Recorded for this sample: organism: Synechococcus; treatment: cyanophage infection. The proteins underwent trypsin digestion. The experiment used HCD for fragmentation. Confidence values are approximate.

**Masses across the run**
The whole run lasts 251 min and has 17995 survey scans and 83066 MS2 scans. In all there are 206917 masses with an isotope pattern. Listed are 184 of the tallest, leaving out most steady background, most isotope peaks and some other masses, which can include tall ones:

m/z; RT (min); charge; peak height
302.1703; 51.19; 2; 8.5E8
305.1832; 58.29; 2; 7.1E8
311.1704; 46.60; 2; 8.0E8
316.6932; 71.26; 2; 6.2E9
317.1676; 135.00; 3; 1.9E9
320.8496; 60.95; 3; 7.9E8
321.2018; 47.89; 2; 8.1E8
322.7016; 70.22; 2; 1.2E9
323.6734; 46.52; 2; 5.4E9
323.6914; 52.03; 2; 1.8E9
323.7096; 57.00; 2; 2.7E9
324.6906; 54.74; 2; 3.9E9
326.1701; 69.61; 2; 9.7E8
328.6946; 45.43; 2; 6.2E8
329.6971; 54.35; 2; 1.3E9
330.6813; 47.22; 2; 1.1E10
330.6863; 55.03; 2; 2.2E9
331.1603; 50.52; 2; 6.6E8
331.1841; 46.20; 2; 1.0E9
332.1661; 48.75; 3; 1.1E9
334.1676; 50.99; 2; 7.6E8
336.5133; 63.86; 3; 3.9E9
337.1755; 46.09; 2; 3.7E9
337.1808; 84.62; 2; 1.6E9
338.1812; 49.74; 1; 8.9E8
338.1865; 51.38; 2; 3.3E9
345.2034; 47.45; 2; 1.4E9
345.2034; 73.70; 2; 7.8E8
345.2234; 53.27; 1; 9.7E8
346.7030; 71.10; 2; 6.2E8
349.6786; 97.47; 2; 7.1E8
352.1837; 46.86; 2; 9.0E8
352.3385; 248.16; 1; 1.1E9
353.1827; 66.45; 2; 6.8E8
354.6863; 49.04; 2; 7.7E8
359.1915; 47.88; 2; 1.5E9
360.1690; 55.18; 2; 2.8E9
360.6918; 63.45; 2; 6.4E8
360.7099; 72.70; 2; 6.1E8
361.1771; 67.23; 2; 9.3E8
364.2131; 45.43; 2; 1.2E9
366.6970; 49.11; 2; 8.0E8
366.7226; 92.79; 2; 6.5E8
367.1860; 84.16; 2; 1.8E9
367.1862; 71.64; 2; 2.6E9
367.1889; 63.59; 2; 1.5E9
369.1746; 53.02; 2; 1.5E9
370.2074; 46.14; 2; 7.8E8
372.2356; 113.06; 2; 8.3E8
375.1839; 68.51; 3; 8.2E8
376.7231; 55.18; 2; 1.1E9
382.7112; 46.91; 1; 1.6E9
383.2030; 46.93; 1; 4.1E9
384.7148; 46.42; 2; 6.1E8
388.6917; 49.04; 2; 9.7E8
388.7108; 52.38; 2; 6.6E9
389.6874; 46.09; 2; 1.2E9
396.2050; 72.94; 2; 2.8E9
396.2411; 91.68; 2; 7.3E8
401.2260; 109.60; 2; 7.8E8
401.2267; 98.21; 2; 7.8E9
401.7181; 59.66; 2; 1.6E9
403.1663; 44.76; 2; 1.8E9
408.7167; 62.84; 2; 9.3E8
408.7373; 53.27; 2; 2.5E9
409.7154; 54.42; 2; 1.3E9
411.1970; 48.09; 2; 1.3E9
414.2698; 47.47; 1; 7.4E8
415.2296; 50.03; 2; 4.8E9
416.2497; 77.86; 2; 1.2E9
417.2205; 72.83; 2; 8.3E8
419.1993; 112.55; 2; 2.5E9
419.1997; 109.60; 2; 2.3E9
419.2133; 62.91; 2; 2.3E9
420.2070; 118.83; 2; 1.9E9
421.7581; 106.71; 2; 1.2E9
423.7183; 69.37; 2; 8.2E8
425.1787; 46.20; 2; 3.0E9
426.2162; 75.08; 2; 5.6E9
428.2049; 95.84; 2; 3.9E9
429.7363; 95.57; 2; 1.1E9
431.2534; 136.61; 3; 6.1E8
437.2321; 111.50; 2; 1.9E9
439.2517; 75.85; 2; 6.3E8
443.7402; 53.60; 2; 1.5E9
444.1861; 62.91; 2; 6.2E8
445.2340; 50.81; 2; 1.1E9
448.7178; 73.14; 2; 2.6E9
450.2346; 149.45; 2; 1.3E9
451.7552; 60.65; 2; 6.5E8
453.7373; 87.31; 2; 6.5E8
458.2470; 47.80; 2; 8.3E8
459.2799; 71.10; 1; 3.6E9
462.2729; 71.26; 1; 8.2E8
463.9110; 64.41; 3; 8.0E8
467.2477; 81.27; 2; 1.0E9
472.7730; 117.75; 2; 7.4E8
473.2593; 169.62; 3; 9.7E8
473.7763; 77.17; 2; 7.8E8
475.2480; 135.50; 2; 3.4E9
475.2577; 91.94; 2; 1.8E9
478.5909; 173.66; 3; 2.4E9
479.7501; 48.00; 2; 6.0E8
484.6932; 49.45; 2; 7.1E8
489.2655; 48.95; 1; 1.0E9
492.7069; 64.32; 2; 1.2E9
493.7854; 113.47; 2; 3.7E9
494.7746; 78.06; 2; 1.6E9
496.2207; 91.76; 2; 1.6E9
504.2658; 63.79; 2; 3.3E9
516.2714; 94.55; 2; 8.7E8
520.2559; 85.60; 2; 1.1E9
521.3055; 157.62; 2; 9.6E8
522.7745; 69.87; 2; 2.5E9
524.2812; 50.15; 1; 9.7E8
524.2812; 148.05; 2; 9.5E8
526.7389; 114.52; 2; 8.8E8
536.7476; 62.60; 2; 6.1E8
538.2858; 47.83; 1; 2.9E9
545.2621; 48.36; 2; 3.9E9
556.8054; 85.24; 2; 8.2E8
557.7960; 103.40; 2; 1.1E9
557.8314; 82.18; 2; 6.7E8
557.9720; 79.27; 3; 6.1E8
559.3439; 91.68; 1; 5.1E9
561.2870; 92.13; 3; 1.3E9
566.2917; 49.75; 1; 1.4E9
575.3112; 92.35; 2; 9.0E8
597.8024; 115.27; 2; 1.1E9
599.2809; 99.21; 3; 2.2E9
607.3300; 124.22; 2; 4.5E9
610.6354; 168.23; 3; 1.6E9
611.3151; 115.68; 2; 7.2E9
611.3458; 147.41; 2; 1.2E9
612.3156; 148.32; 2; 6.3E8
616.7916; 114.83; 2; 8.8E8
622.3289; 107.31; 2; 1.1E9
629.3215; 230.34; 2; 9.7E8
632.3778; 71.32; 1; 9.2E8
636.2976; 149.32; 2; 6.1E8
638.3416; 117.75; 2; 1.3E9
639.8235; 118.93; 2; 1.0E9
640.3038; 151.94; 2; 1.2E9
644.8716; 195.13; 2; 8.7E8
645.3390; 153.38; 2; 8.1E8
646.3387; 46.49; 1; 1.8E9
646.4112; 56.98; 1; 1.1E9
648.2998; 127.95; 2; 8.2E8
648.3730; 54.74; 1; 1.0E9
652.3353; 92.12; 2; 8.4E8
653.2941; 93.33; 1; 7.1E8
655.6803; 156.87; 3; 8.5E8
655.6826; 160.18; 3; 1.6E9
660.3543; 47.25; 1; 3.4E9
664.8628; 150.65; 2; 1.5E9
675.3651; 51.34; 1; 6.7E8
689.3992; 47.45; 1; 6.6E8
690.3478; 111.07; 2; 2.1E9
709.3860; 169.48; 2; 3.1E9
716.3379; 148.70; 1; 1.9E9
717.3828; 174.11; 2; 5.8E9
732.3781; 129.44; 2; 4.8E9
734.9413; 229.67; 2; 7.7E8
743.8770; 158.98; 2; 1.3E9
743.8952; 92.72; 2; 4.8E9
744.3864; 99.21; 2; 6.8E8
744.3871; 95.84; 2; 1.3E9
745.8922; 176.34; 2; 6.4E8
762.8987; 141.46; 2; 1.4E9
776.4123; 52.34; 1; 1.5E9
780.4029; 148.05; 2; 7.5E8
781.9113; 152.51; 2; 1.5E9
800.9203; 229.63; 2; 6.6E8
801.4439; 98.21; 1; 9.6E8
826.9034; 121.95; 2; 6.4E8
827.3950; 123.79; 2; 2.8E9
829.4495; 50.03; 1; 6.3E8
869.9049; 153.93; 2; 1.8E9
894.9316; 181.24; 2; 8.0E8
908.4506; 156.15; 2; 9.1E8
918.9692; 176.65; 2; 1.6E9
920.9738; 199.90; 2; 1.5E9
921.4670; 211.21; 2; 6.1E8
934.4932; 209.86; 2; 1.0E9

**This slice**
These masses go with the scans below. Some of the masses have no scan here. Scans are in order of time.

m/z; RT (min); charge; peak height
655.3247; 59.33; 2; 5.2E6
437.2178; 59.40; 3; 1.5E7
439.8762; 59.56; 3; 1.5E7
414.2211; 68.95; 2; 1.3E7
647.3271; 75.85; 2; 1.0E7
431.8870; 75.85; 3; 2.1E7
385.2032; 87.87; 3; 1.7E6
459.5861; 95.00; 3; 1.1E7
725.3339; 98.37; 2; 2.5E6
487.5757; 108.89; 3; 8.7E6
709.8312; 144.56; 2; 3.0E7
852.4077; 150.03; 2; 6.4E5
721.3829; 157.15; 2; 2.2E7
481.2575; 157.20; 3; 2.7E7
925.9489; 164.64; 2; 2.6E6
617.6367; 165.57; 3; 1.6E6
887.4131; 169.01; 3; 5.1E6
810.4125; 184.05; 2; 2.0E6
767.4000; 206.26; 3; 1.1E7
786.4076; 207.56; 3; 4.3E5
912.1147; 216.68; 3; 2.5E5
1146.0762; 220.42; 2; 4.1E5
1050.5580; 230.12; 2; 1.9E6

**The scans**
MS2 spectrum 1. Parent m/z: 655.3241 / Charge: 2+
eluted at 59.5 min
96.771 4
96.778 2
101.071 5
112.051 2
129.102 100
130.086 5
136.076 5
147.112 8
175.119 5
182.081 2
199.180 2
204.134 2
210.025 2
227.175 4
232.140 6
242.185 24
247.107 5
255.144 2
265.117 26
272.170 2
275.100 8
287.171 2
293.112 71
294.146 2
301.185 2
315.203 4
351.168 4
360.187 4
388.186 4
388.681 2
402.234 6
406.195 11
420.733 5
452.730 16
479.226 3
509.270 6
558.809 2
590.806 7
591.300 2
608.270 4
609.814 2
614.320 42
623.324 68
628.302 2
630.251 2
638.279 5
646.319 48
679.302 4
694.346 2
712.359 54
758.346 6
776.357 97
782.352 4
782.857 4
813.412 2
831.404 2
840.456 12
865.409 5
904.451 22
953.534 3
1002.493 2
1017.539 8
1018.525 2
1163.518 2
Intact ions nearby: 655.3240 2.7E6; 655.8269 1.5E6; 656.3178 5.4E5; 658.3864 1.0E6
Matched peaks: 147.112 [y(1)+], 294.146 [y(2)+], 351.168 [y(3)+], 479.226 [y(4)+], 608.270 [y(5)+], 679.302 [y(6)+], 776.357 [y(7)+], 388.681 [y(7)++], 904.451 [y(8)+], 452.730 [y(8)++], 1017.539 [y(9)+], 509.270 [y(9)++], 590.806 [y(10)++], 293.112 [b(2)+], 406.195 [b(3)+], 129.102 [y(1)-H2O+], 130.086 [y(1)-NH3+], 287.171 [y(3)-CH4SO+], 712.359 [y(7)-CH4SO+], 758.346 [y(7)-H2O+], 840.456 [y(8)-CH4SO+], 420.733 [y(8)-CH4SO++], 953.534 [y(9)-CH4SO+], 275.100 [b(2)-H2O+], 388.186 [b(3)-H2O+], 614.320 [b(5)-NH3+], 813.412 [b(7)-H2O+], 265.117 [a(2)+], 623.324 [parent-CH4SO++], 646.319 [parent-H2O++], 242.185 [IK internal], 630.251 [PAEQGM(ox) internal], 101.071 [Q immonium], 136.076 [Y immonium]
Candidates, best first:
1. EYIKPAEQGM(ox)K (confidence 99%)

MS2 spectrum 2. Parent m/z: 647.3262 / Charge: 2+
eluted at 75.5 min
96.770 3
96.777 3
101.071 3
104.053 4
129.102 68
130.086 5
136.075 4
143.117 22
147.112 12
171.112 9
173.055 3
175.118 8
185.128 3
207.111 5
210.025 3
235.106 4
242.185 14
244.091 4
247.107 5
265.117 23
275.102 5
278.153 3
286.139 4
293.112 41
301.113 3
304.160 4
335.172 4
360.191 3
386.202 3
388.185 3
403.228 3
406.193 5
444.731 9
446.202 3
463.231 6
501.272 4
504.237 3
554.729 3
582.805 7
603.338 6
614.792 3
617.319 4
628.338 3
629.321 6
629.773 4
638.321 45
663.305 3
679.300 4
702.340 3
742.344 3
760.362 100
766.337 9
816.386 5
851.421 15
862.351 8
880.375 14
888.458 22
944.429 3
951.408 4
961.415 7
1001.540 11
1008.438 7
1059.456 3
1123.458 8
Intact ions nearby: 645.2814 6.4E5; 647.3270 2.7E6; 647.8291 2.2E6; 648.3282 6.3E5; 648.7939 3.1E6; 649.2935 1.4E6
Against scan 1, this peptide measures about 16.00 Da lighter. The peaks in common include that scan's b(2)+, b(3)+ and y(1)+. Moved by the same mass: that scan's y(2)+ to 278.153, y(3)+ to 335.172, y(4)+ to 463.231, y(6)+ to 663.305, y(7)+ to 760.362.
Matched peaks: 147.112 [y(1)+], 278.153 [y(2)+], 335.172 [y(3)+], 463.231 [y(4)+], 663.305 [y(6)+], 760.362 [y(7)+], 888.458 [y(8)+], 444.731 [y(8)++], 1001.540 [y(9)+], 501.272 [y(9)++], 582.805 [y(10)++], 293.112 [b(2)+], 406.193 [b(3)+], 129.102 [y(1)-H2O+], 130.086 [y(1)-NH3+], 446.202 [y(4)-NH3+], 742.344 [y(7)-H2O+], 275.102 [b(2)-H2O+], 388.185 [b(3)-H2O+], 265.117 [a(2)+], 638.321 [parent-H2O++], 242.185 [IK internal], 101.071 [Q immonium], 104.053 [M immonium], 136.075 [Y immonium]
Candidates, best first:
1. EYIKPAEQGMK (confidence 99%)

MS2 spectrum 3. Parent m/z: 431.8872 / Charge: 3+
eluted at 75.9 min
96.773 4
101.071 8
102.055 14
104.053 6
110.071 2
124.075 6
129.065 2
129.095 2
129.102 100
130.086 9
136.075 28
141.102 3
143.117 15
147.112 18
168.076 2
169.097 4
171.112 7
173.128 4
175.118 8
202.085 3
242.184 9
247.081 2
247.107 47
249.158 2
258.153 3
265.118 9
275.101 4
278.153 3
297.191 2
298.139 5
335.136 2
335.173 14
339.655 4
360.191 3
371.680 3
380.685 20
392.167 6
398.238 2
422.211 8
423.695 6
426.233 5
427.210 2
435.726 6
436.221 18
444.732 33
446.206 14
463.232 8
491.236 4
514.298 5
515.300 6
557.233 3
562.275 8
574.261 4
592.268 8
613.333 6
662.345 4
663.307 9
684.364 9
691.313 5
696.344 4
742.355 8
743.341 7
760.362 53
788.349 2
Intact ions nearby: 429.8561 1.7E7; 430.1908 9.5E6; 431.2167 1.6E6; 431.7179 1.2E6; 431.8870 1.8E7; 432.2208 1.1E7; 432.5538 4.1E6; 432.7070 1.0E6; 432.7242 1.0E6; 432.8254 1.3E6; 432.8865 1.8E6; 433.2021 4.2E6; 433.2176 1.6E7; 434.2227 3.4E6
Same neutral mass as scan 2, at another charge and at about the same time. The peaks in common include that scan's y(1)+, y(2)+, y(3)+, y(4)+, y(6)+, y(7)+ and y(8)++.
Matched peaks: 147.112 [y(1)+], 278.153 [y(2)+], 335.173 [y(3)+], 463.232 [y(4)+], 592.268 [y(5)+], 663.307 [y(6)+], 760.362 [y(7)+], 380.685 [y(7)++], 444.732 [y(8)++], 129.102 [y(1)-H2O+], 130.086 [y(1)-NH3+], 446.206 [y(4)-NH3+], 574.261 [y(5)-H2O+], 742.355 [y(7)-H2O+], 743.341 [y(7)-NH3+], 371.680 [y(7)-H2O++], 435.726 [y(8)-H2O++], 436.221 [y(8)-NH3++], 275.101 [b(2)-H2O+], 613.333 [b(5)-H2O+], 684.364 [b(6)-H2O+], 102.055 [a(1)+], 265.118 [a(2)+], 141.102 [PA-CO internal], 169.097 [PA internal], 242.184 [IK internal], 297.191 [KPA internal], 298.139 [PAE internal], 426.233 [KPAE internal], 101.071 [Q immonium], 104.053 [M immonium], 136.075 [Y immonium]
Candidates, best first:
1. EYIKPAEQGMK (confidence 99%)

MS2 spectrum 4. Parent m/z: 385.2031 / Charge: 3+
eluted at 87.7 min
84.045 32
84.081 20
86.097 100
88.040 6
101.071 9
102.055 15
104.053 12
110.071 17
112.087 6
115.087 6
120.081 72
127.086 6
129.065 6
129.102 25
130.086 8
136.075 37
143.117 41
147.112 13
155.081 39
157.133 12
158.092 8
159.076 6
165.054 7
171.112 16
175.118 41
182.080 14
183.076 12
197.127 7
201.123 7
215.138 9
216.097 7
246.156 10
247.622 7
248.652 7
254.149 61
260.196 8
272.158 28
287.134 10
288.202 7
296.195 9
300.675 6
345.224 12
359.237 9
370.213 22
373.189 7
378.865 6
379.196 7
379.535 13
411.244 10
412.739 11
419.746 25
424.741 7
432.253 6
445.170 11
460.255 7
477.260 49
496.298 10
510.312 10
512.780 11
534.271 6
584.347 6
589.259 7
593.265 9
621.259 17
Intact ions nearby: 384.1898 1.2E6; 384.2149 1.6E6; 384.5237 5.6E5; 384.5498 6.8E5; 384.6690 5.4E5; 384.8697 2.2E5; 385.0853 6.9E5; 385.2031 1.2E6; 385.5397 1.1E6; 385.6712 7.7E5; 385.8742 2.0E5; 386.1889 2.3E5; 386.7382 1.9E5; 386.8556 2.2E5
Matched peaks: 175.118 [y(1)+], 246.156 [y(2)+], 345.224 [y(3)+], 432.253 [y(4)+], 370.213 [y(6)++], 419.746 [y(7)++], 477.260 [y(8)++], 512.780 [y(9)++], 158.092 [y(1)-NH3+], 183.076 [b(2)-H2O+], 102.055 [a(1)+], 379.196 [parent-H2O+++], 84.045 [E-H2O immonium], 86.097 [L/I immonium], 88.040 [D immonium], 110.071 [H immonium], 112.087 [R-NH3 immonium]
Candidates, best first:
1. EADVH(cam)LSVAR (confidence 70%)

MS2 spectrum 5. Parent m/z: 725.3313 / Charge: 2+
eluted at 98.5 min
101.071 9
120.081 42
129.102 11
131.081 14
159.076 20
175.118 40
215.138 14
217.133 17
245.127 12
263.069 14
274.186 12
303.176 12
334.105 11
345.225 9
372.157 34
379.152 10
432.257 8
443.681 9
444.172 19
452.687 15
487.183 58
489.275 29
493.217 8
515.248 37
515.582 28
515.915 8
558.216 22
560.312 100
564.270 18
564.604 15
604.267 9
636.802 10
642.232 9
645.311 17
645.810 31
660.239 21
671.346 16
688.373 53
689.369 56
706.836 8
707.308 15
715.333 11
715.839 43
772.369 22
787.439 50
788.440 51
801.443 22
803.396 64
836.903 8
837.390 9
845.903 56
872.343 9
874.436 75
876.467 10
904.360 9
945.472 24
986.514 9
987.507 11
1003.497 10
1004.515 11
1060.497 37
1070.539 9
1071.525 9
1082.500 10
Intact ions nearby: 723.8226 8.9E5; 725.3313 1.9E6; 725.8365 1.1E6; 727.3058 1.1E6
Matched peaks: 175.118 [y(1)+], 274.186 [y(2)+], 345.225 [y(3)+], 432.257 [y(4)+], 489.275 [y(5)+], 560.312 [y(6)+], 803.396 [y(8)+], 874.436 [y(9)+], 945.472 [y(10)+], 1060.497 [y(11)+], 604.267 [y(12)++], 671.346 [y(7)-H2O+], 372.157 [b(3)-H2O+], 487.183 [b(4)-H2O+], 558.216 [b(5)-H2O+], 872.343 [b(8)-H2O+], 215.138 [a(2)+], 131.081 [SA-CO internal], 159.076 [SA internal], 263.069 [M(ox)D internal], 334.105 [M(ox)DA internal]
Candidates, best first:
1. ELM(ox)DAANEAGSAVR (confidence 99%)

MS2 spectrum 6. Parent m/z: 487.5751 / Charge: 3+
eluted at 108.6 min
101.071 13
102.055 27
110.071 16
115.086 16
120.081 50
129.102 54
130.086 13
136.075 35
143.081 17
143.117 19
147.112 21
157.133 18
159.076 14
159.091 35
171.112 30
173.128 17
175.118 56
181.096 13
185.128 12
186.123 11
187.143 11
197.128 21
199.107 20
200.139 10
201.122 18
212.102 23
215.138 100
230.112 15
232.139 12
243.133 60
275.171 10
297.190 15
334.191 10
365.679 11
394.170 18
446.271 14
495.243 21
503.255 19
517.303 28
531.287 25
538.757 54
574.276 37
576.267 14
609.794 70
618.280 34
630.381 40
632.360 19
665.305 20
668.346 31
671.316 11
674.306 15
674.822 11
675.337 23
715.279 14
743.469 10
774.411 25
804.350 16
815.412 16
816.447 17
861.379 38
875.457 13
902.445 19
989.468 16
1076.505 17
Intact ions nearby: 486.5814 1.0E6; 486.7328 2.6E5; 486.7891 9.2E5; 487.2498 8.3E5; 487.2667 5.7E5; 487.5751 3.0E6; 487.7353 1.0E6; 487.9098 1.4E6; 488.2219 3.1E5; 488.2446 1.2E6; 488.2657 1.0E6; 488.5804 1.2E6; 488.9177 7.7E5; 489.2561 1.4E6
Matched peaks: 175.118 [y(1)+], 531.287 [y(4)+], 668.346 [y(5)+], 815.412 [y(6)+], 902.445 [y(7)+], 989.468 [y(8)+], 495.243 [y(8)++], 1076.505 [y(9)+], 538.757 [y(9)++], 574.276 [y(10)++], 609.794 [y(11)++], 243.133 [b(2)+], 665.305 [y(12)-H2O++], 215.138 [a(2)+], 115.086 [AA-CO internal], 143.081 [AA internal], 159.076 [AS internal], 212.102 [AAS-H2O internal], 230.112 [AAS internal], 102.055 [E immonium], 110.071 [H immonium], 120.081 [F immonium]
Candidates, best first:
1. LEAASSSFHNLER (confidence 99%)

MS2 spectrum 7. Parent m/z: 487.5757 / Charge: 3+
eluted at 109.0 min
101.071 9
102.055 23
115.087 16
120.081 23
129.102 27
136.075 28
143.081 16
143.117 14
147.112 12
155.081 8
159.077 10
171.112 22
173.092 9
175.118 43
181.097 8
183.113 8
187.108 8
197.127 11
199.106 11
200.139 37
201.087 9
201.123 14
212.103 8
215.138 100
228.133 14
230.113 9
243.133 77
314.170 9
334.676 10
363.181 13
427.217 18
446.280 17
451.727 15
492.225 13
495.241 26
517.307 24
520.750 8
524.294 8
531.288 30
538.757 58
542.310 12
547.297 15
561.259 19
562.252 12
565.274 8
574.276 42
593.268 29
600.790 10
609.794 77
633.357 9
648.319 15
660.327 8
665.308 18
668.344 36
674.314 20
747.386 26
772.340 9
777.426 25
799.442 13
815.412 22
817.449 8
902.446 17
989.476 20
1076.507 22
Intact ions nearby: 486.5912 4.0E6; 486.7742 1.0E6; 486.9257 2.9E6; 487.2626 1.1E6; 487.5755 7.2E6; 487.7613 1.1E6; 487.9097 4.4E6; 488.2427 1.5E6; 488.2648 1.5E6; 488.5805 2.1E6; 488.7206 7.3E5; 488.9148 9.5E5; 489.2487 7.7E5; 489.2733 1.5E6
The same precursor as scan 6 and at about the same time. The peaks in common include that scan's y(6)+, y(7)+, y(8)+, y(8)++, y(9)+, y(9)++, y(10)++ and y(11)++.
Matched peaks: 175.118 [y(1)+], 531.288 [y(4)+], 668.344 [y(5)+], 334.676 [y(5)++], 815.412 [y(6)+], 902.446 [y(7)+], 451.727 [y(7)++], 989.476 [y(8)+], 495.241 [y(8)++], 1076.507 [y(9)+], 538.757 [y(9)++], 574.276 [y(10)++], 609.794 [y(11)++], 674.314 [y(12)++], 243.133 [b(2)+], 314.170 [b(3)+], 565.274 [y(10)-H2O++], 600.790 [y(11)-H2O++], 665.308 [y(12)-H2O++], 215.138 [a(2)+], 115.087 [AA-CO internal], 143.081 [AA internal], 159.077 [AS internal], 173.092 [EA-CO internal], 200.139 [NL-CO internal], 201.087 [EA internal], 212.103 [AAS-H2O internal], 228.133 [NL internal], 230.113 [AAS internal], 102.055 [E immonium], 120.081 [F immonium]
Candidates, best first:
1. LEAASSSFHNLER (confidence 99%)

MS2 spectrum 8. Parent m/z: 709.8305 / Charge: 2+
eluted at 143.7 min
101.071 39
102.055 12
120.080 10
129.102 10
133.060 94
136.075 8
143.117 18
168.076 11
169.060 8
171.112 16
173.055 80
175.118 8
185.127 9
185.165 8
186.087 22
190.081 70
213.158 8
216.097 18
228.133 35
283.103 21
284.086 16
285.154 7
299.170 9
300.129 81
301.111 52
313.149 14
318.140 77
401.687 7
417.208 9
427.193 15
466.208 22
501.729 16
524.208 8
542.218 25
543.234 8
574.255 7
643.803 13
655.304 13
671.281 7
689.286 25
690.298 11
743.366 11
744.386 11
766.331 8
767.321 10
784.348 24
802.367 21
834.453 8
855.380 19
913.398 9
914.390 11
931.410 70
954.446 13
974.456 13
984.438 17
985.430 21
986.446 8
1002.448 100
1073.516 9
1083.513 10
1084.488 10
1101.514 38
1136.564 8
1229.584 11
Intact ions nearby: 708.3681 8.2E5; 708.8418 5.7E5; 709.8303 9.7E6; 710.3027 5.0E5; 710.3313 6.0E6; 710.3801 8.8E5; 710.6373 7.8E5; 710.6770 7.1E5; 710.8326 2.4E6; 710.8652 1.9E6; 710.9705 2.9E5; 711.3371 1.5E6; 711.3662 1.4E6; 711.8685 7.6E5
Matched peaks: -
Candidates, best first: unassigned

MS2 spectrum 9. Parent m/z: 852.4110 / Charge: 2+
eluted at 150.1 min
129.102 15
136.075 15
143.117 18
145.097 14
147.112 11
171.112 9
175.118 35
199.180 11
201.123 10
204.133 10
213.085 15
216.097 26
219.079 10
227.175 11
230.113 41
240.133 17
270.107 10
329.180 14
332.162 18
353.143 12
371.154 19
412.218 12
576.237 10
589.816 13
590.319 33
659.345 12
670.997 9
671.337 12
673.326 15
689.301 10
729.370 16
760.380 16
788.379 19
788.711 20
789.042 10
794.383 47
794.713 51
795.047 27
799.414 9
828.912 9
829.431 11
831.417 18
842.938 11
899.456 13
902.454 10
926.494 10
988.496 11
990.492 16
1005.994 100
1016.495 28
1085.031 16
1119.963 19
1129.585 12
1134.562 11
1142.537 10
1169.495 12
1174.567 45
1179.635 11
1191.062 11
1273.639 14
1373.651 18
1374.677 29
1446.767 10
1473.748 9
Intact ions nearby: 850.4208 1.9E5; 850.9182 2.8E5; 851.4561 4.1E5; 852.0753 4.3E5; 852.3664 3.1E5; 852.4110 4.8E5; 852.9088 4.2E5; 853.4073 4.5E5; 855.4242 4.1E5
Matched peaks: 147.112 [y(1)+], 204.133 [y(2)+], 760.380 [y(8)+], 831.417 [y(9)+], 902.454 [y(10)+], 1016.495 [y(11)+], 1129.585 [y(12)+], 129.102 [y(1)-H2O+]
Candidates, best first:
1. MAIEEINAAGGVEVDGK selected as M+1 (confidence 85%)

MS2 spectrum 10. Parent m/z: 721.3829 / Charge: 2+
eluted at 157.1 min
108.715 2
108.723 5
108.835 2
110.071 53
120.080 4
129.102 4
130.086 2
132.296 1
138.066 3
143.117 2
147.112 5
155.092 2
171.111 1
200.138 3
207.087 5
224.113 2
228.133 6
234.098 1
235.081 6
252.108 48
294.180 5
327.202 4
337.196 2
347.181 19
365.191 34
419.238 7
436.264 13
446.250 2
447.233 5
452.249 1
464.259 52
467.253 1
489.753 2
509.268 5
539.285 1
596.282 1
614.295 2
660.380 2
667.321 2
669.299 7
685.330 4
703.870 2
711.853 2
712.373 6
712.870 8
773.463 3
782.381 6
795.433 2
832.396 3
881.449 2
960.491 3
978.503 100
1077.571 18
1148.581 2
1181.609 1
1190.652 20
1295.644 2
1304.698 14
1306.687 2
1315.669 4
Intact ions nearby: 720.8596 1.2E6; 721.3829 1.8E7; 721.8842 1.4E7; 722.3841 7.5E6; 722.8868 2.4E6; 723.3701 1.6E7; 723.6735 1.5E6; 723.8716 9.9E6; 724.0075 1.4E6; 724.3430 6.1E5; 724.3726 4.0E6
Matched peaks: 147.112 [y(1)+], 294.180 [y(2)+], 452.249 [y(4)+], 509.268 [y(5)+], 669.299 [y(6)+], 782.381 [y(7)+], 881.449 [y(8)+], 978.503 [y(9)+], 489.753 [y(9)++], 1190.652 [y(11)+], 1304.698 [y(12)+], 252.108 [b(2)+], 365.191 [b(3)+], 464.259 [b(4)+], 660.380 [b(6)+], 773.463 [b(7)+], 467.253 [b(8)++], 1148.581 [b(11)+], 1295.644 [b(12)+], 129.102 [y(1)-H2O+], 130.086 [y(1)-NH3+], 960.491 [y(9)-H2O+], 234.098 [b(2)-H2O+], 235.081 [b(2)-NH3+], 347.181 [b(3)-H2O+], 446.250 [b(4)-H2O+], 447.233 [b(4)-NH3+], 224.113 [a(2)+], 337.196 [a(3)+], 436.264 [a(4)+], 712.373 [parent-H2O++], 712.870 [parent-NH3++], 200.138 [NL-CO internal], 228.133 [NL internal], 327.202 [NLV internal], 614.295 [PVLC(cam)GS internal], 110.071 [H immonium], 120.080 [F immonium]
Candidates, best first:
1. HNLVPVLC(cam)GSAFK (confidence 99%)

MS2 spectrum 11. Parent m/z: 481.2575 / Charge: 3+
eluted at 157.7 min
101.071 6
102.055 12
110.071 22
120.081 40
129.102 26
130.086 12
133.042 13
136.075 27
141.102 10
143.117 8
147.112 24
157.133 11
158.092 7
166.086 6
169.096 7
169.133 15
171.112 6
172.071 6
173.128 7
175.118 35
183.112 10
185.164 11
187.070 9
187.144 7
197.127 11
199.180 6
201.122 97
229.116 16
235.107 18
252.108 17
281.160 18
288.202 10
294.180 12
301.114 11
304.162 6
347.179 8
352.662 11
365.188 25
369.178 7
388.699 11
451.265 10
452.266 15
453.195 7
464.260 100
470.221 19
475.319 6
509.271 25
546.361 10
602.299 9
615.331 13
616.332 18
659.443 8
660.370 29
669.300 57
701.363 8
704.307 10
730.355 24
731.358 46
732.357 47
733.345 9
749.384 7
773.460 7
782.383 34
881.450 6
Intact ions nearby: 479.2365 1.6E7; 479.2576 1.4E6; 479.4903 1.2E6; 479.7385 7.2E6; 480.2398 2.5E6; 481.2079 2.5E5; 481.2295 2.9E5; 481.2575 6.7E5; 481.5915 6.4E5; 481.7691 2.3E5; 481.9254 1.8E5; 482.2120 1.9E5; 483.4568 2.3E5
Same neutral mass as scan 10, in a different charge state. Recurring here: scan 10's b(4)+, b(7)+, y(1)+, y(2)+, y(5)+, y(6)+, y(7)+ and y(8)+.
Matched peaks: 147.112 [y(1)+], 294.180 [y(2)+], 183.112 [y(3)++], 509.271 [y(5)+], 669.300 [y(6)+], 782.383 [y(7)+], 881.450 [y(8)+], 252.108 [b(2)+], 365.188 [b(3)+], 464.260 [b(4)+], 281.160 [b(5)++], 773.460 [b(7)+], 129.102 [y(1)-H2O+], 130.086 [y(1)-NH3+], 347.179 [b(3)-H2O+], 110.071 [H immonium], 120.081 [F immonium], 133.042 [C(cam) immonium]
Candidates, best first:
1. HNLVPVLC(cam)GSAFK (confidence 99%)

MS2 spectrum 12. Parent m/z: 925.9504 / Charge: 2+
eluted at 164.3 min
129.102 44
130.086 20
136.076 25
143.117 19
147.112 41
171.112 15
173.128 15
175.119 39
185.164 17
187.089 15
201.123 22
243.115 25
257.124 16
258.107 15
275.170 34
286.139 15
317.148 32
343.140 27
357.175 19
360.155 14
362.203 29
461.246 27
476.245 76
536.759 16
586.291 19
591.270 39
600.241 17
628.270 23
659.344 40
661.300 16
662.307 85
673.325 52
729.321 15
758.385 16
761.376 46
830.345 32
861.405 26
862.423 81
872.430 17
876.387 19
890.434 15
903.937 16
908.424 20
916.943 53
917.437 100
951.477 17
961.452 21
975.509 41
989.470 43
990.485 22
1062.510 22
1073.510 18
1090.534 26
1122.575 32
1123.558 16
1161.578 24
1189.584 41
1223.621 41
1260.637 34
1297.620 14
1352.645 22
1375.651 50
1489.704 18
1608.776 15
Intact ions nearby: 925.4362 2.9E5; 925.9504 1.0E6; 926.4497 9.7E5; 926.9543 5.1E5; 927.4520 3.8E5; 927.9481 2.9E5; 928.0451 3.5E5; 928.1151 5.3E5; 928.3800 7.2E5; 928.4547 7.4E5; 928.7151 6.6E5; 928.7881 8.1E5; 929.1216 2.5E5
Matched peaks: -
Candidates, best first: no peptide assigned

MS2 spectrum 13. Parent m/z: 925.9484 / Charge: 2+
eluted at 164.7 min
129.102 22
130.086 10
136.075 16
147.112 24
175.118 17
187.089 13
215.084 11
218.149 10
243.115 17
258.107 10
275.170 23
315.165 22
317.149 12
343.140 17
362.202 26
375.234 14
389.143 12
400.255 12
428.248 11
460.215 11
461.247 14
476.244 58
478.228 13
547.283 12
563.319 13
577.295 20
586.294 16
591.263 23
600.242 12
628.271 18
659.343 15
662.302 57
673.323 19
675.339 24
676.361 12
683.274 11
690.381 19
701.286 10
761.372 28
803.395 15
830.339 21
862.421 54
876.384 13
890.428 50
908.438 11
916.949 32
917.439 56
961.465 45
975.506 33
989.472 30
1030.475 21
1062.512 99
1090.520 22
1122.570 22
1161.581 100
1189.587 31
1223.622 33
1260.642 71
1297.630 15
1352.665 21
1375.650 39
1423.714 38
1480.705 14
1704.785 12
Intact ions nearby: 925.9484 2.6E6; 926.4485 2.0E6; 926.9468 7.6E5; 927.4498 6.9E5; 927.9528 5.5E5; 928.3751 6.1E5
Matched peaks: -
Candidates, best first: no reliable match

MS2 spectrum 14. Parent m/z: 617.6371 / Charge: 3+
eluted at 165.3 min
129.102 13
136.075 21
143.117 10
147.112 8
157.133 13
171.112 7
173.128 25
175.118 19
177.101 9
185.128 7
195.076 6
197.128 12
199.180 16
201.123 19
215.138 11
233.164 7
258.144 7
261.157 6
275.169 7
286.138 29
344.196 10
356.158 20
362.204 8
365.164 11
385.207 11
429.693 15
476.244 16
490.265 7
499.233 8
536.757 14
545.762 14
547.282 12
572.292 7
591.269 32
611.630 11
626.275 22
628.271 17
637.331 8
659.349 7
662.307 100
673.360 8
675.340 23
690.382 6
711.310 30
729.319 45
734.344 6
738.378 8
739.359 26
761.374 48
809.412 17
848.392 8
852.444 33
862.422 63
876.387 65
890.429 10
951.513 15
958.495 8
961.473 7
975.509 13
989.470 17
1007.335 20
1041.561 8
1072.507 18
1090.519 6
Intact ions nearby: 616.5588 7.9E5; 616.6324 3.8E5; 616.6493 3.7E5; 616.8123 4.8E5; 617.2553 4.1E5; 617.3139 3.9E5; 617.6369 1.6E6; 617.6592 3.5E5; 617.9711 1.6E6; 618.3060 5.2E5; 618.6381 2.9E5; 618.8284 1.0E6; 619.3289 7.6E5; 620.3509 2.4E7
Matched peaks: 147.112 [y(1)+], 275.169 [y(3)+], 362.204 [y(4)+], 476.244 [y(5)+], 591.269 [y(6)+], 662.307 [y(7)+], 761.374 [y(8)+], 862.422 [y(9)+], 975.509 [y(10)+], 628.271 [b(5)+], 729.319 [b(6)+], 876.387 [b(7)+], 989.470 [b(8)+], 1090.519 [b(9)+], 129.102 [y(1)-H2O+], 201.123 [y(2)-NH3+], 258.144 [y(3)-NH3+], 197.128 [b(2)-CH4SO+], 499.233 [b(4)-H2O+], 711.310 [b(6)-H2O+], 1072.507 [b(9)-H2O+], 848.392 [a(7)+], 961.473 [a(8)+], 611.630 [parent-H2O+++], 143.117 [VA-CO internal], 171.112 [VA internal], 215.138 [LT internal], 233.164 [FL-CO internal], 261.157 [FL internal], 286.138 [VAD internal]
Candidates, best first:
1. M(ox)IQQE(-h2o)TFLTVADNSGAK (confidence 70%)
2. M(ox)IQQET(-h2o)FLTVADNSGAK (confidence 10%)

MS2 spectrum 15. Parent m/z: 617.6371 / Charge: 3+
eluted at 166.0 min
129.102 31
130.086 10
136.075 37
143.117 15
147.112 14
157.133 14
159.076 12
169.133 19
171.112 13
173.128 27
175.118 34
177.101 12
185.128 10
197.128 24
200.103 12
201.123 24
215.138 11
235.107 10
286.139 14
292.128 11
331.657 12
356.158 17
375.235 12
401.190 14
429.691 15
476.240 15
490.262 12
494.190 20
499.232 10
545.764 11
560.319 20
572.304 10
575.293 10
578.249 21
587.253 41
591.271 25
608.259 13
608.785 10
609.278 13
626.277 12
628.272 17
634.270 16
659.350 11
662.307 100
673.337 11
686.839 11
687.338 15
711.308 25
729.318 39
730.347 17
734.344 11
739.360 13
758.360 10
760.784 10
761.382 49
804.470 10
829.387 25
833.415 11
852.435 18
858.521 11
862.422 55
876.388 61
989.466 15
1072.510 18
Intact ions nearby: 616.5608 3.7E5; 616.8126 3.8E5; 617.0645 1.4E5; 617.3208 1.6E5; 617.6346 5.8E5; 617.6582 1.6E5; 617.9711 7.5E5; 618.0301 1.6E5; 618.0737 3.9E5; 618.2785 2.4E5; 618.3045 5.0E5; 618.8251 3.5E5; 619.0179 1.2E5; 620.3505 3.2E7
Matched peaks: 147.112 [y(1)+], 476.240 [y(5)+], 591.271 [y(6)+], 662.307 [y(7)+], 331.657 [y(7)++], 761.382 [y(8)+], 862.422 [y(9)+], 852.435 [y(16)++], 628.272 [b(5)+], 729.318 [b(6)+], 876.388 [b(7)+], 989.466 [b(8)+], 129.102 [y(1)-H2O+], 130.086 [y(1)-NH3+], 201.123 [y(2)-NH3+], 197.128 [b(2)-CH4SO+], 499.232 [b(4)-H2O+], 711.308 [b(6)-H2O+], 1072.510 [b(9)-H2O+], 143.117 [VA-CO internal], 171.112 [VA internal], 215.138 [LT internal], 286.139 [VAD internal]
Candidates, best first:
1. M(ox)IQQE(-h2o)TFLTVADNSGAK (confidence 65%)
2. M(ox)IQQET(-h2o)FLTVADNSGAK (confidence 10%)

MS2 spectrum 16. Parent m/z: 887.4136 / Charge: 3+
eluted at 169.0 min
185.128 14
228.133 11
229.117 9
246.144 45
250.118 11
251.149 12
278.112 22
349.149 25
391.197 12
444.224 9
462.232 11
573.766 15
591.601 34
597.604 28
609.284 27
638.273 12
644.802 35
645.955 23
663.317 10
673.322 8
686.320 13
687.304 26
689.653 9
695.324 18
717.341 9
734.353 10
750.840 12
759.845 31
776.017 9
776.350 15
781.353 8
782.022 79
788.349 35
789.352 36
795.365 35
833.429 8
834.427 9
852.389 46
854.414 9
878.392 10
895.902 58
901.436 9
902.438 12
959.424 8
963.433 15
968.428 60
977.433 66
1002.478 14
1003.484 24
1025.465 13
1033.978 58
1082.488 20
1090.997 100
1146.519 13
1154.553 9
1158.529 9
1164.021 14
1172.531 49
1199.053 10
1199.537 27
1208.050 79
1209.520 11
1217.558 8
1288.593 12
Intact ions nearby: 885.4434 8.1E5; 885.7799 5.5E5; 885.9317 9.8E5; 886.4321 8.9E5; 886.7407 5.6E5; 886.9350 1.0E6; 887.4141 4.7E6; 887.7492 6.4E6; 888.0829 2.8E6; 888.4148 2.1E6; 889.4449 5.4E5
Matched peaks: 246.144 [y(2)+], 251.149 [b(2)+], 717.341 [b(6)+], 444.224 [b(8)++], 1146.519 [b(11)+], 573.766 [b(11)++], 1217.558 [b(12)+], 609.284 [b(12)++], 1288.593 [b(13)+], 644.802 [b(13)++], 695.324 [b(14)++], 759.845 [b(15)++], 795.365 [b(16)++], 852.389 [b(17)++], 895.902 [b(18)++], 977.433 [b(19)++], 1033.978 [b(20)++], 1090.997 [b(21)++], 1172.531 [b(22)++], 1208.050 [b(23)++], 228.133 [y(2)-H2O+], 229.117 [y(2)-NH3+], 462.232 [y(4)-H2O+], 1199.537 [b(12)-H2O+], 686.320 [b(14)-H2O++], 750.840 [b(15)-H2O++], 968.428 [b(19)-H2O++], 1025.465 [b(20)-NH3++], 1082.488 [b(21)-NH3++], 1164.021 [b(22)-NH3++], 1199.053 [b(23)-H2O++], 185.128 [AI internal], 250.118 [NY-CO internal], 278.112 [NY internal], 349.149 [NYA internal], 391.197 [YIN internal]
Candidates, best first:
1. HIQSNHGLSGDAATEANSYINYAIN (confidence 99%)

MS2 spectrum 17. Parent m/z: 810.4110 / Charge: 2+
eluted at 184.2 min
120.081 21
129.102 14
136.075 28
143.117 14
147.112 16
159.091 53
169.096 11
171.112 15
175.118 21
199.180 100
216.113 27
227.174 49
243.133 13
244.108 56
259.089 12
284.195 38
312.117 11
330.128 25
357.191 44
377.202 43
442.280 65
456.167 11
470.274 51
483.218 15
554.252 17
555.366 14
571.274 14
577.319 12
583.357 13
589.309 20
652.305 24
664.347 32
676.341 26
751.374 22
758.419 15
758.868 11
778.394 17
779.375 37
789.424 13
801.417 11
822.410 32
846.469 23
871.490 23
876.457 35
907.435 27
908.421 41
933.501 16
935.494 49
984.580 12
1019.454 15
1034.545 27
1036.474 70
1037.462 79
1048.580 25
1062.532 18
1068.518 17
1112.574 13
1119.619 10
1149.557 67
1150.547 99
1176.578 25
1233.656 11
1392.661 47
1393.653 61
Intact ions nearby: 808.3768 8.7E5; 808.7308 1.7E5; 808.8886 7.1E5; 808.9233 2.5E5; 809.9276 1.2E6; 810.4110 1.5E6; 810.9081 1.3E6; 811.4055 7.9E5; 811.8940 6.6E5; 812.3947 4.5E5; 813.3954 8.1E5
Matched peaks: 147.112 [y(1)+], 377.202 [y(3)+], 577.319 [y(5)+], 664.347 [y(6)+], 779.375 [y(7)+], 908.421 [y(8)+], 1037.462 [y(9)+], 1150.547 [y(10)+], 1393.653 [y(12)+], 227.174 [b(2)+], 284.195 [b(3)+], 470.274 [b(4)+], 583.357 [b(5)+], 129.102 [y(1)-H2O+], 1019.454 [y(9)-H2O+], 199.180 [a(2)+], 442.280 [a(4)+], 555.366 [a(5)+], 357.191 [LGW internal], 159.091 [W immonium]
Candidates, best first:
1. LLGWLEEN(deam)STVTEK (confidence 95%)

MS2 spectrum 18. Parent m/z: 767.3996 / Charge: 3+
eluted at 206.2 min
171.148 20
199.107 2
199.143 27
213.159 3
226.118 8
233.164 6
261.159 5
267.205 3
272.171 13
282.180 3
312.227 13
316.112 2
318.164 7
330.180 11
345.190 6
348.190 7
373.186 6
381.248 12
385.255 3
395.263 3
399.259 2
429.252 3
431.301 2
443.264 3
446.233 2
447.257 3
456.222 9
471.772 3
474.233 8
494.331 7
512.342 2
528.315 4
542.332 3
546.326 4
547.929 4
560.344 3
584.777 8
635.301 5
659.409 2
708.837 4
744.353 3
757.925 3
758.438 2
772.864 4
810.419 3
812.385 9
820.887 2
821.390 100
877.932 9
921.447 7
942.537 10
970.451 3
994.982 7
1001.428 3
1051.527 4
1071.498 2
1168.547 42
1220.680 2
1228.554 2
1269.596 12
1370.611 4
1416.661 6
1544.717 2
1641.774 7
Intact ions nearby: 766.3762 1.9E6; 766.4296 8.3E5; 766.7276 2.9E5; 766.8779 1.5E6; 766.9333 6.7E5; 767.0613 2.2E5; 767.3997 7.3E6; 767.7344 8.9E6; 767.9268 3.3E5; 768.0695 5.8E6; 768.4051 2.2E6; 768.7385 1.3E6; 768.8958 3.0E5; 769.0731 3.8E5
Matched peaks: 272.171 [y(2)+], 385.255 [y(3)+], 810.419 [y(7)+], 970.451 [y(8)+], 1071.498 [y(9)+], 1168.547 [y(10)+], 584.777 [y(10)++], 1269.596 [y(11)+], 635.301 [y(11)++], 1416.661 [y(12)+], 708.837 [y(12)++], 744.353 [y(13)++], 1544.717 [y(14)+], 772.864 [y(14)++], 1641.774 [y(15)+], 821.390 [y(15)++], 877.932 [y(16)++], 921.447 [y(17)++], 994.982 [y(18)++], 1051.527 [y(19)++], 199.143 [b(2)+], 312.227 [b(3)+], 546.326 [b(5)+], 659.409 [b(6)+], 812.385 [y(15)-H2O++], 528.315 [b(5)-H2O+], 171.148 [a(2)+], 199.107 [TP internal], 213.159 [VL internal], 226.118 [PGA internal], 233.164 [LF-CO internal], 261.159 [LF internal], 330.180 [LFS-H2O internal], 348.190 [LFS internal], 373.186 [PGAF internal], 447.257 [VLFS internal], 474.233 [PGAFT internal]
Candidates, best first:
1. VVLFSLPGAFTPTC(cam)SSNHLPR (confidence 99%)

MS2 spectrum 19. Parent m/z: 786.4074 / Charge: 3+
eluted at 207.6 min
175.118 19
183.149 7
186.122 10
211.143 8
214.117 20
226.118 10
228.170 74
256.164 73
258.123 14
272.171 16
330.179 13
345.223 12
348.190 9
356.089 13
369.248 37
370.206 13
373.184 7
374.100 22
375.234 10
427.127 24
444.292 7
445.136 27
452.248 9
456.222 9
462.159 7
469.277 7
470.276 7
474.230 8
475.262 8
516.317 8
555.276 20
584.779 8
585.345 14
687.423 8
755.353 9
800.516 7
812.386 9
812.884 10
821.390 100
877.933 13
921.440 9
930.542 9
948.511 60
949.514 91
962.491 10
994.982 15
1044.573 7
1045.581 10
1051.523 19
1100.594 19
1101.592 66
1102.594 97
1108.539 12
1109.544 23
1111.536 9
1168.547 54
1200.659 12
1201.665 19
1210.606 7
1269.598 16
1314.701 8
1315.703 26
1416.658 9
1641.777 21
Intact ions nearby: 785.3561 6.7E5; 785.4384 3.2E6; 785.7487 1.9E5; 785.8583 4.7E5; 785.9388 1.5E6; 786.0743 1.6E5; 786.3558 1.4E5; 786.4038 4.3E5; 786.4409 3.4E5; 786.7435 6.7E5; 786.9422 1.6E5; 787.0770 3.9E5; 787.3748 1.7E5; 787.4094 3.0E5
Against scan 18, this peptide measures about 57.02 Da heavier. The peaks in common include scan 18's y(11)+, y(12)+, y(15)+, y(15)++, y(16)++, y(17)++, y(18)++ and y(19)++. Shifted by that mass: that scan's b(2)+ to 256.164, b(3)+ to 369.248.
Matched peaks: 175.118 [y(1)+], 272.171 [y(2)+], 1168.547 [y(10)+], 584.779 [y(10)++], 1269.598 [y(11)+], 1416.658 [y(12)+], 1641.777 [y(15)+], 821.390 [y(15)++], 877.933 [y(16)++], 921.440 [y(17)++], 994.982 [y(18)++], 1051.523 [y(19)++], 256.164 [b(2)+], 369.248 [b(3)+], 516.317 [b(4)+], 812.386 [y(15)-H2O++], 812.884 [y(15)-NH3++], 228.170 [a(2)+], 226.118 [PGA internal], 330.179 [LFS-H2O internal], 348.190 [LFS internal], 373.184 [PGAF internal], 474.230 [PGAFT internal]
Candidates, best first:
1. (cam)-VVLFSLPGAFTPTC(cam)SSNHLPR (confidence 65%)

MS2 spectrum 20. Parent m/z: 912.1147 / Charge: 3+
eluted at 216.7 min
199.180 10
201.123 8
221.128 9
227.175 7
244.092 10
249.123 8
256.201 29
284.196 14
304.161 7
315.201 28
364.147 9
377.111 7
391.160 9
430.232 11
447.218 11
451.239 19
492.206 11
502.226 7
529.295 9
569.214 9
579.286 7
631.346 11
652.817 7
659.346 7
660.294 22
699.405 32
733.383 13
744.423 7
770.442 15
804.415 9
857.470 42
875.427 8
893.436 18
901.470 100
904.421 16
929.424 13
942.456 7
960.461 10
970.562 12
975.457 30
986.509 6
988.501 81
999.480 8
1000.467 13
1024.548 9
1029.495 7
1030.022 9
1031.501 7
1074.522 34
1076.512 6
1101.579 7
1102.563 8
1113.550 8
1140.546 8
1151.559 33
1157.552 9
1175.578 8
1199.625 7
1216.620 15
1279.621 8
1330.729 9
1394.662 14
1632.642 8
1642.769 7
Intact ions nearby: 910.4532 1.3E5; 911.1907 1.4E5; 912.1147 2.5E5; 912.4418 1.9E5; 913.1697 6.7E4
Matched peaks: -
Candidates, best first: no reliable match

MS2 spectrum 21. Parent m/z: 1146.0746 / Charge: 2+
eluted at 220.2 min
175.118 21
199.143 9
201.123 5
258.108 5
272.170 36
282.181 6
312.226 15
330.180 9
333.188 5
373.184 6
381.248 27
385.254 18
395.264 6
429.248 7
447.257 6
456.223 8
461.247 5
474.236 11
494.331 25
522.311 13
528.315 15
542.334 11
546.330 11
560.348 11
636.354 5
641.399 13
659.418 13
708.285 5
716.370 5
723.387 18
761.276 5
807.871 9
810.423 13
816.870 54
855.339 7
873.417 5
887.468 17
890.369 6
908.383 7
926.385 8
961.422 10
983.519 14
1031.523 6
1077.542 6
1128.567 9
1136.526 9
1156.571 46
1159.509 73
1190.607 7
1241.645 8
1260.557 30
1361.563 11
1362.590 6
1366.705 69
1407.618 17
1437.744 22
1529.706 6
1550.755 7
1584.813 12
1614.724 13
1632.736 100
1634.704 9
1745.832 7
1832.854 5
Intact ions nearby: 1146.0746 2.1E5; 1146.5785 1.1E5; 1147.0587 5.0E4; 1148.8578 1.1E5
Compared with scan 18, the neutral mass is about 9.04 Da lighter. Shared peaks include scan 18's b(2)+, b(3)+, b(5)+, b(6)+, y(2)+, y(3)+ and y(7)+. Moved by the same mass: scan 18's y(8)+ to 961.422, y(10)+ to 1159.509, y(11)+ to 1260.557, y(12)+ to 1407.618, y(15)+ to 1632.736.
Matched peaks: 175.118 [y(1)+], 272.170 [y(2)+], 385.254 [y(3)+], 522.311 [y(4)+], 636.354 [y(5)+], 723.387 [y(6)+], 810.423 [y(7)+], 961.422 [y(8)+], 1159.509 [y(10)+], 1260.557 [y(11)+], 1407.618 [y(12)+], 1632.736 [y(15)+], 816.870 [y(15)++], 1745.832 [y(16)+], 873.417 [y(16)++], 1832.854 [y(17)+], 199.143 [b(2)+], 312.226 [b(3)+], 546.330 [b(5)+], 659.418 [b(6)+], 1614.724 [y(15)-H2O+], 807.871 [y(15)-H2O++], 528.315 [b(5)-H2O+], 641.399 [b(6)-H2O+], 1550.755 [b(15)-H2O+], 201.123 [SL internal], 373.184 [PGAF internal], 447.257 [VLFS internal], 474.236 [PGAFT internal]
Candidates, best first:
1. VVLFSLPGAFTPTC(triox)SSNHLPR (confidence 90%)

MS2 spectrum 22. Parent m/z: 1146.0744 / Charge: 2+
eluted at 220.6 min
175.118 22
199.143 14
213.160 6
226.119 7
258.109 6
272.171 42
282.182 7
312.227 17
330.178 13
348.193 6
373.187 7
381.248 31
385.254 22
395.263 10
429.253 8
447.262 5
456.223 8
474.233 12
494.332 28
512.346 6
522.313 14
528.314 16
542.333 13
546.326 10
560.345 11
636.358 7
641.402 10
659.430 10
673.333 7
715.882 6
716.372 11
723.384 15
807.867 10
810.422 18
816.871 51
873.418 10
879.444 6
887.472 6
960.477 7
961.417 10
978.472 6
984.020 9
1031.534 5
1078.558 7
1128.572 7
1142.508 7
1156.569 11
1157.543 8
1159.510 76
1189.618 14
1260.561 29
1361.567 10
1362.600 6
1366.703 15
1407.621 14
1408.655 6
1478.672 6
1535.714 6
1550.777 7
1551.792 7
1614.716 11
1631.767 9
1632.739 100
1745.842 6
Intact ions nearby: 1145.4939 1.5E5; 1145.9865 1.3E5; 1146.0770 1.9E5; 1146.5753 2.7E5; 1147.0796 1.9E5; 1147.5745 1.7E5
Same precursor as scan 21 and at about the same time. Shared peaks include that scan's y(8)+, y(10)+, y(11)+, y(12)+, y(15)+, y(15)++, y(16)+ and y(16)++.
Matched peaks: 175.118 [y(1)+], 272.171 [y(2)+], 385.254 [y(3)+], 522.313 [y(4)+], 636.358 [y(5)+], 723.384 [y(6)+], 810.422 [y(7)+], 961.417 [y(8)+], 1159.510 [y(10)+], 1260.561 [y(11)+], 1407.621 [y(12)+], 1478.672 [y(13)+], 1632.739 [y(15)+], 816.871 [y(15)++], 1745.842 [y(16)+], 873.418 [y(16)++], 199.143 [b(2)+], 312.227 [b(3)+], 546.326 [b(5)+], 1614.716 [y(15)-H2O+], 807.867 [y(15)-H2O++], 528.314 [b(5)-H2O+], 641.402 [b(6)-H2O+], 213.160 [VL internal], 226.119 [PGA internal], 330.178 [LFS-H2O internal], 348.193 [LFS internal], 373.187 [PGAF internal], 447.262 [VLFS internal], 474.233 [PGAFT internal]
Candidates, best first:
1. VVLFSLPGAFTPTC(triox)SSNHLPR (confidence 90%)

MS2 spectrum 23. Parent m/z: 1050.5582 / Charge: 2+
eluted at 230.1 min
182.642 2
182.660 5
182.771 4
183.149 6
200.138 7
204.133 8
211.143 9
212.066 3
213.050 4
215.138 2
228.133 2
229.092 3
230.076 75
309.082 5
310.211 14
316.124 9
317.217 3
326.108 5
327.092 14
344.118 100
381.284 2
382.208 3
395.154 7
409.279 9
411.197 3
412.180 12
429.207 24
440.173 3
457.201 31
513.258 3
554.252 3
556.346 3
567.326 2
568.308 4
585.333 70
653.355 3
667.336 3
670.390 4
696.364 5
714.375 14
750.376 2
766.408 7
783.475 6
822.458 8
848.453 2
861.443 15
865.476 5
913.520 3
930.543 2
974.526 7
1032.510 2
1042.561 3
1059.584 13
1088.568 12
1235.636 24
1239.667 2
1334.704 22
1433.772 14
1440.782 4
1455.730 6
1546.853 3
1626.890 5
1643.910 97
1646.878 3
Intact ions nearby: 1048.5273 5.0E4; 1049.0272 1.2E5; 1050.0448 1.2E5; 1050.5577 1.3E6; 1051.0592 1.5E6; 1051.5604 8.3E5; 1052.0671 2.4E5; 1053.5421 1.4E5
Matched peaks: 204.133 [y(2)+], 317.217 [y(3)+], 585.333 [y(6)+], 714.375 [y(7)+], 861.443 [y(8)+], 974.526 [y(9)+], 1088.568 [y(10)+], 1235.636 [y(11)+], 1334.704 [y(12)+], 1433.772 [y(13)+], 1546.853 [y(14)+], 1643.910 [y(15)+], 822.458 [y(15)++], 230.076 [b(2)+], 344.118 [b(3)+], 457.201 [b(4)+], 554.252 [b(5)+], 667.336 [b(6)+], 766.408 [b(7)+], 865.476 [b(8)+], 1239.667 [b(11)+], 568.308 [y(6)-NH3+], 696.364 [y(7)-H2O+], 1626.890 [y(15)-NH3+], 212.066 [b(2)-H2O+], 213.050 [b(2)-NH3+], 326.108 [b(3)-H2O+], 327.092 [b(3)-NH3+], 440.173 [b(4)-NH3+], 848.453 [b(8)-NH3+], 316.124 [a(3)+], 429.207 [a(4)+], 183.149 [IP-CO internal], 200.138 [NI-CO internal], 211.143 [IP internal], 228.133 [NI internal], 229.092 [NN internal], 310.211 [PIV internal], 382.208 [PGNI internal], 409.279 [PIVV internal], 556.346 [PIVVF internal], 670.390 [PIVVFN internal]
Candidates, best first:
1. DNNIPIVVFNLFEPGNIGK (confidence 99%)

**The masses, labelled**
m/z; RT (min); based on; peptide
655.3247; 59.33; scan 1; EYIKPAEQGM(ox)K
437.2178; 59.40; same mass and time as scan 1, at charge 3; EYIKPAEQGM(ox)K
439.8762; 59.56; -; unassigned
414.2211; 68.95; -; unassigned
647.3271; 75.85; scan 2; EYIKPAEQGMK
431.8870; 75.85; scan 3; EYIKPAEQGMK
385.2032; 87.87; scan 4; EADVH(cam)LSVAR (uncertain)
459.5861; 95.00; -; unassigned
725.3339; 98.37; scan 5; ELM(ox)DAANEAGSAVR
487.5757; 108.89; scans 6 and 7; LEAASSSFHNLER
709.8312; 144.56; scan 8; unassigned
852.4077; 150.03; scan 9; MAIEEINAAGGVEVDGK selected as M+1
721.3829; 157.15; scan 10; HNLVPVLC(cam)GSAFK
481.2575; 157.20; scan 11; HNLVPVLC(cam)GSAFK
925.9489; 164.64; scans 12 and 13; unassigned
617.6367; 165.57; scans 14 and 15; M(ox)IQQE(-h2o)TFLTVADNSGAK (uncertain)
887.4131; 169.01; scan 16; HIQSNHGLSGDAATEANSYINYAIN
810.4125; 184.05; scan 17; LLGWLEEN(deam)STVTEK
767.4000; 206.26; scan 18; VVLFSLPGAFTPTC(cam)SSNHLPR
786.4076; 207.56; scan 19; (cam)-VVLFSLPGAFTPTC(cam)SSNHLPR (uncertain)
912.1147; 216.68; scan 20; unassigned
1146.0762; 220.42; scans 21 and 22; VVLFSLPGAFTPTC(triox)SSNHLPR
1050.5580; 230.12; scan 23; DNNIPIVVFNLFEPGNIGK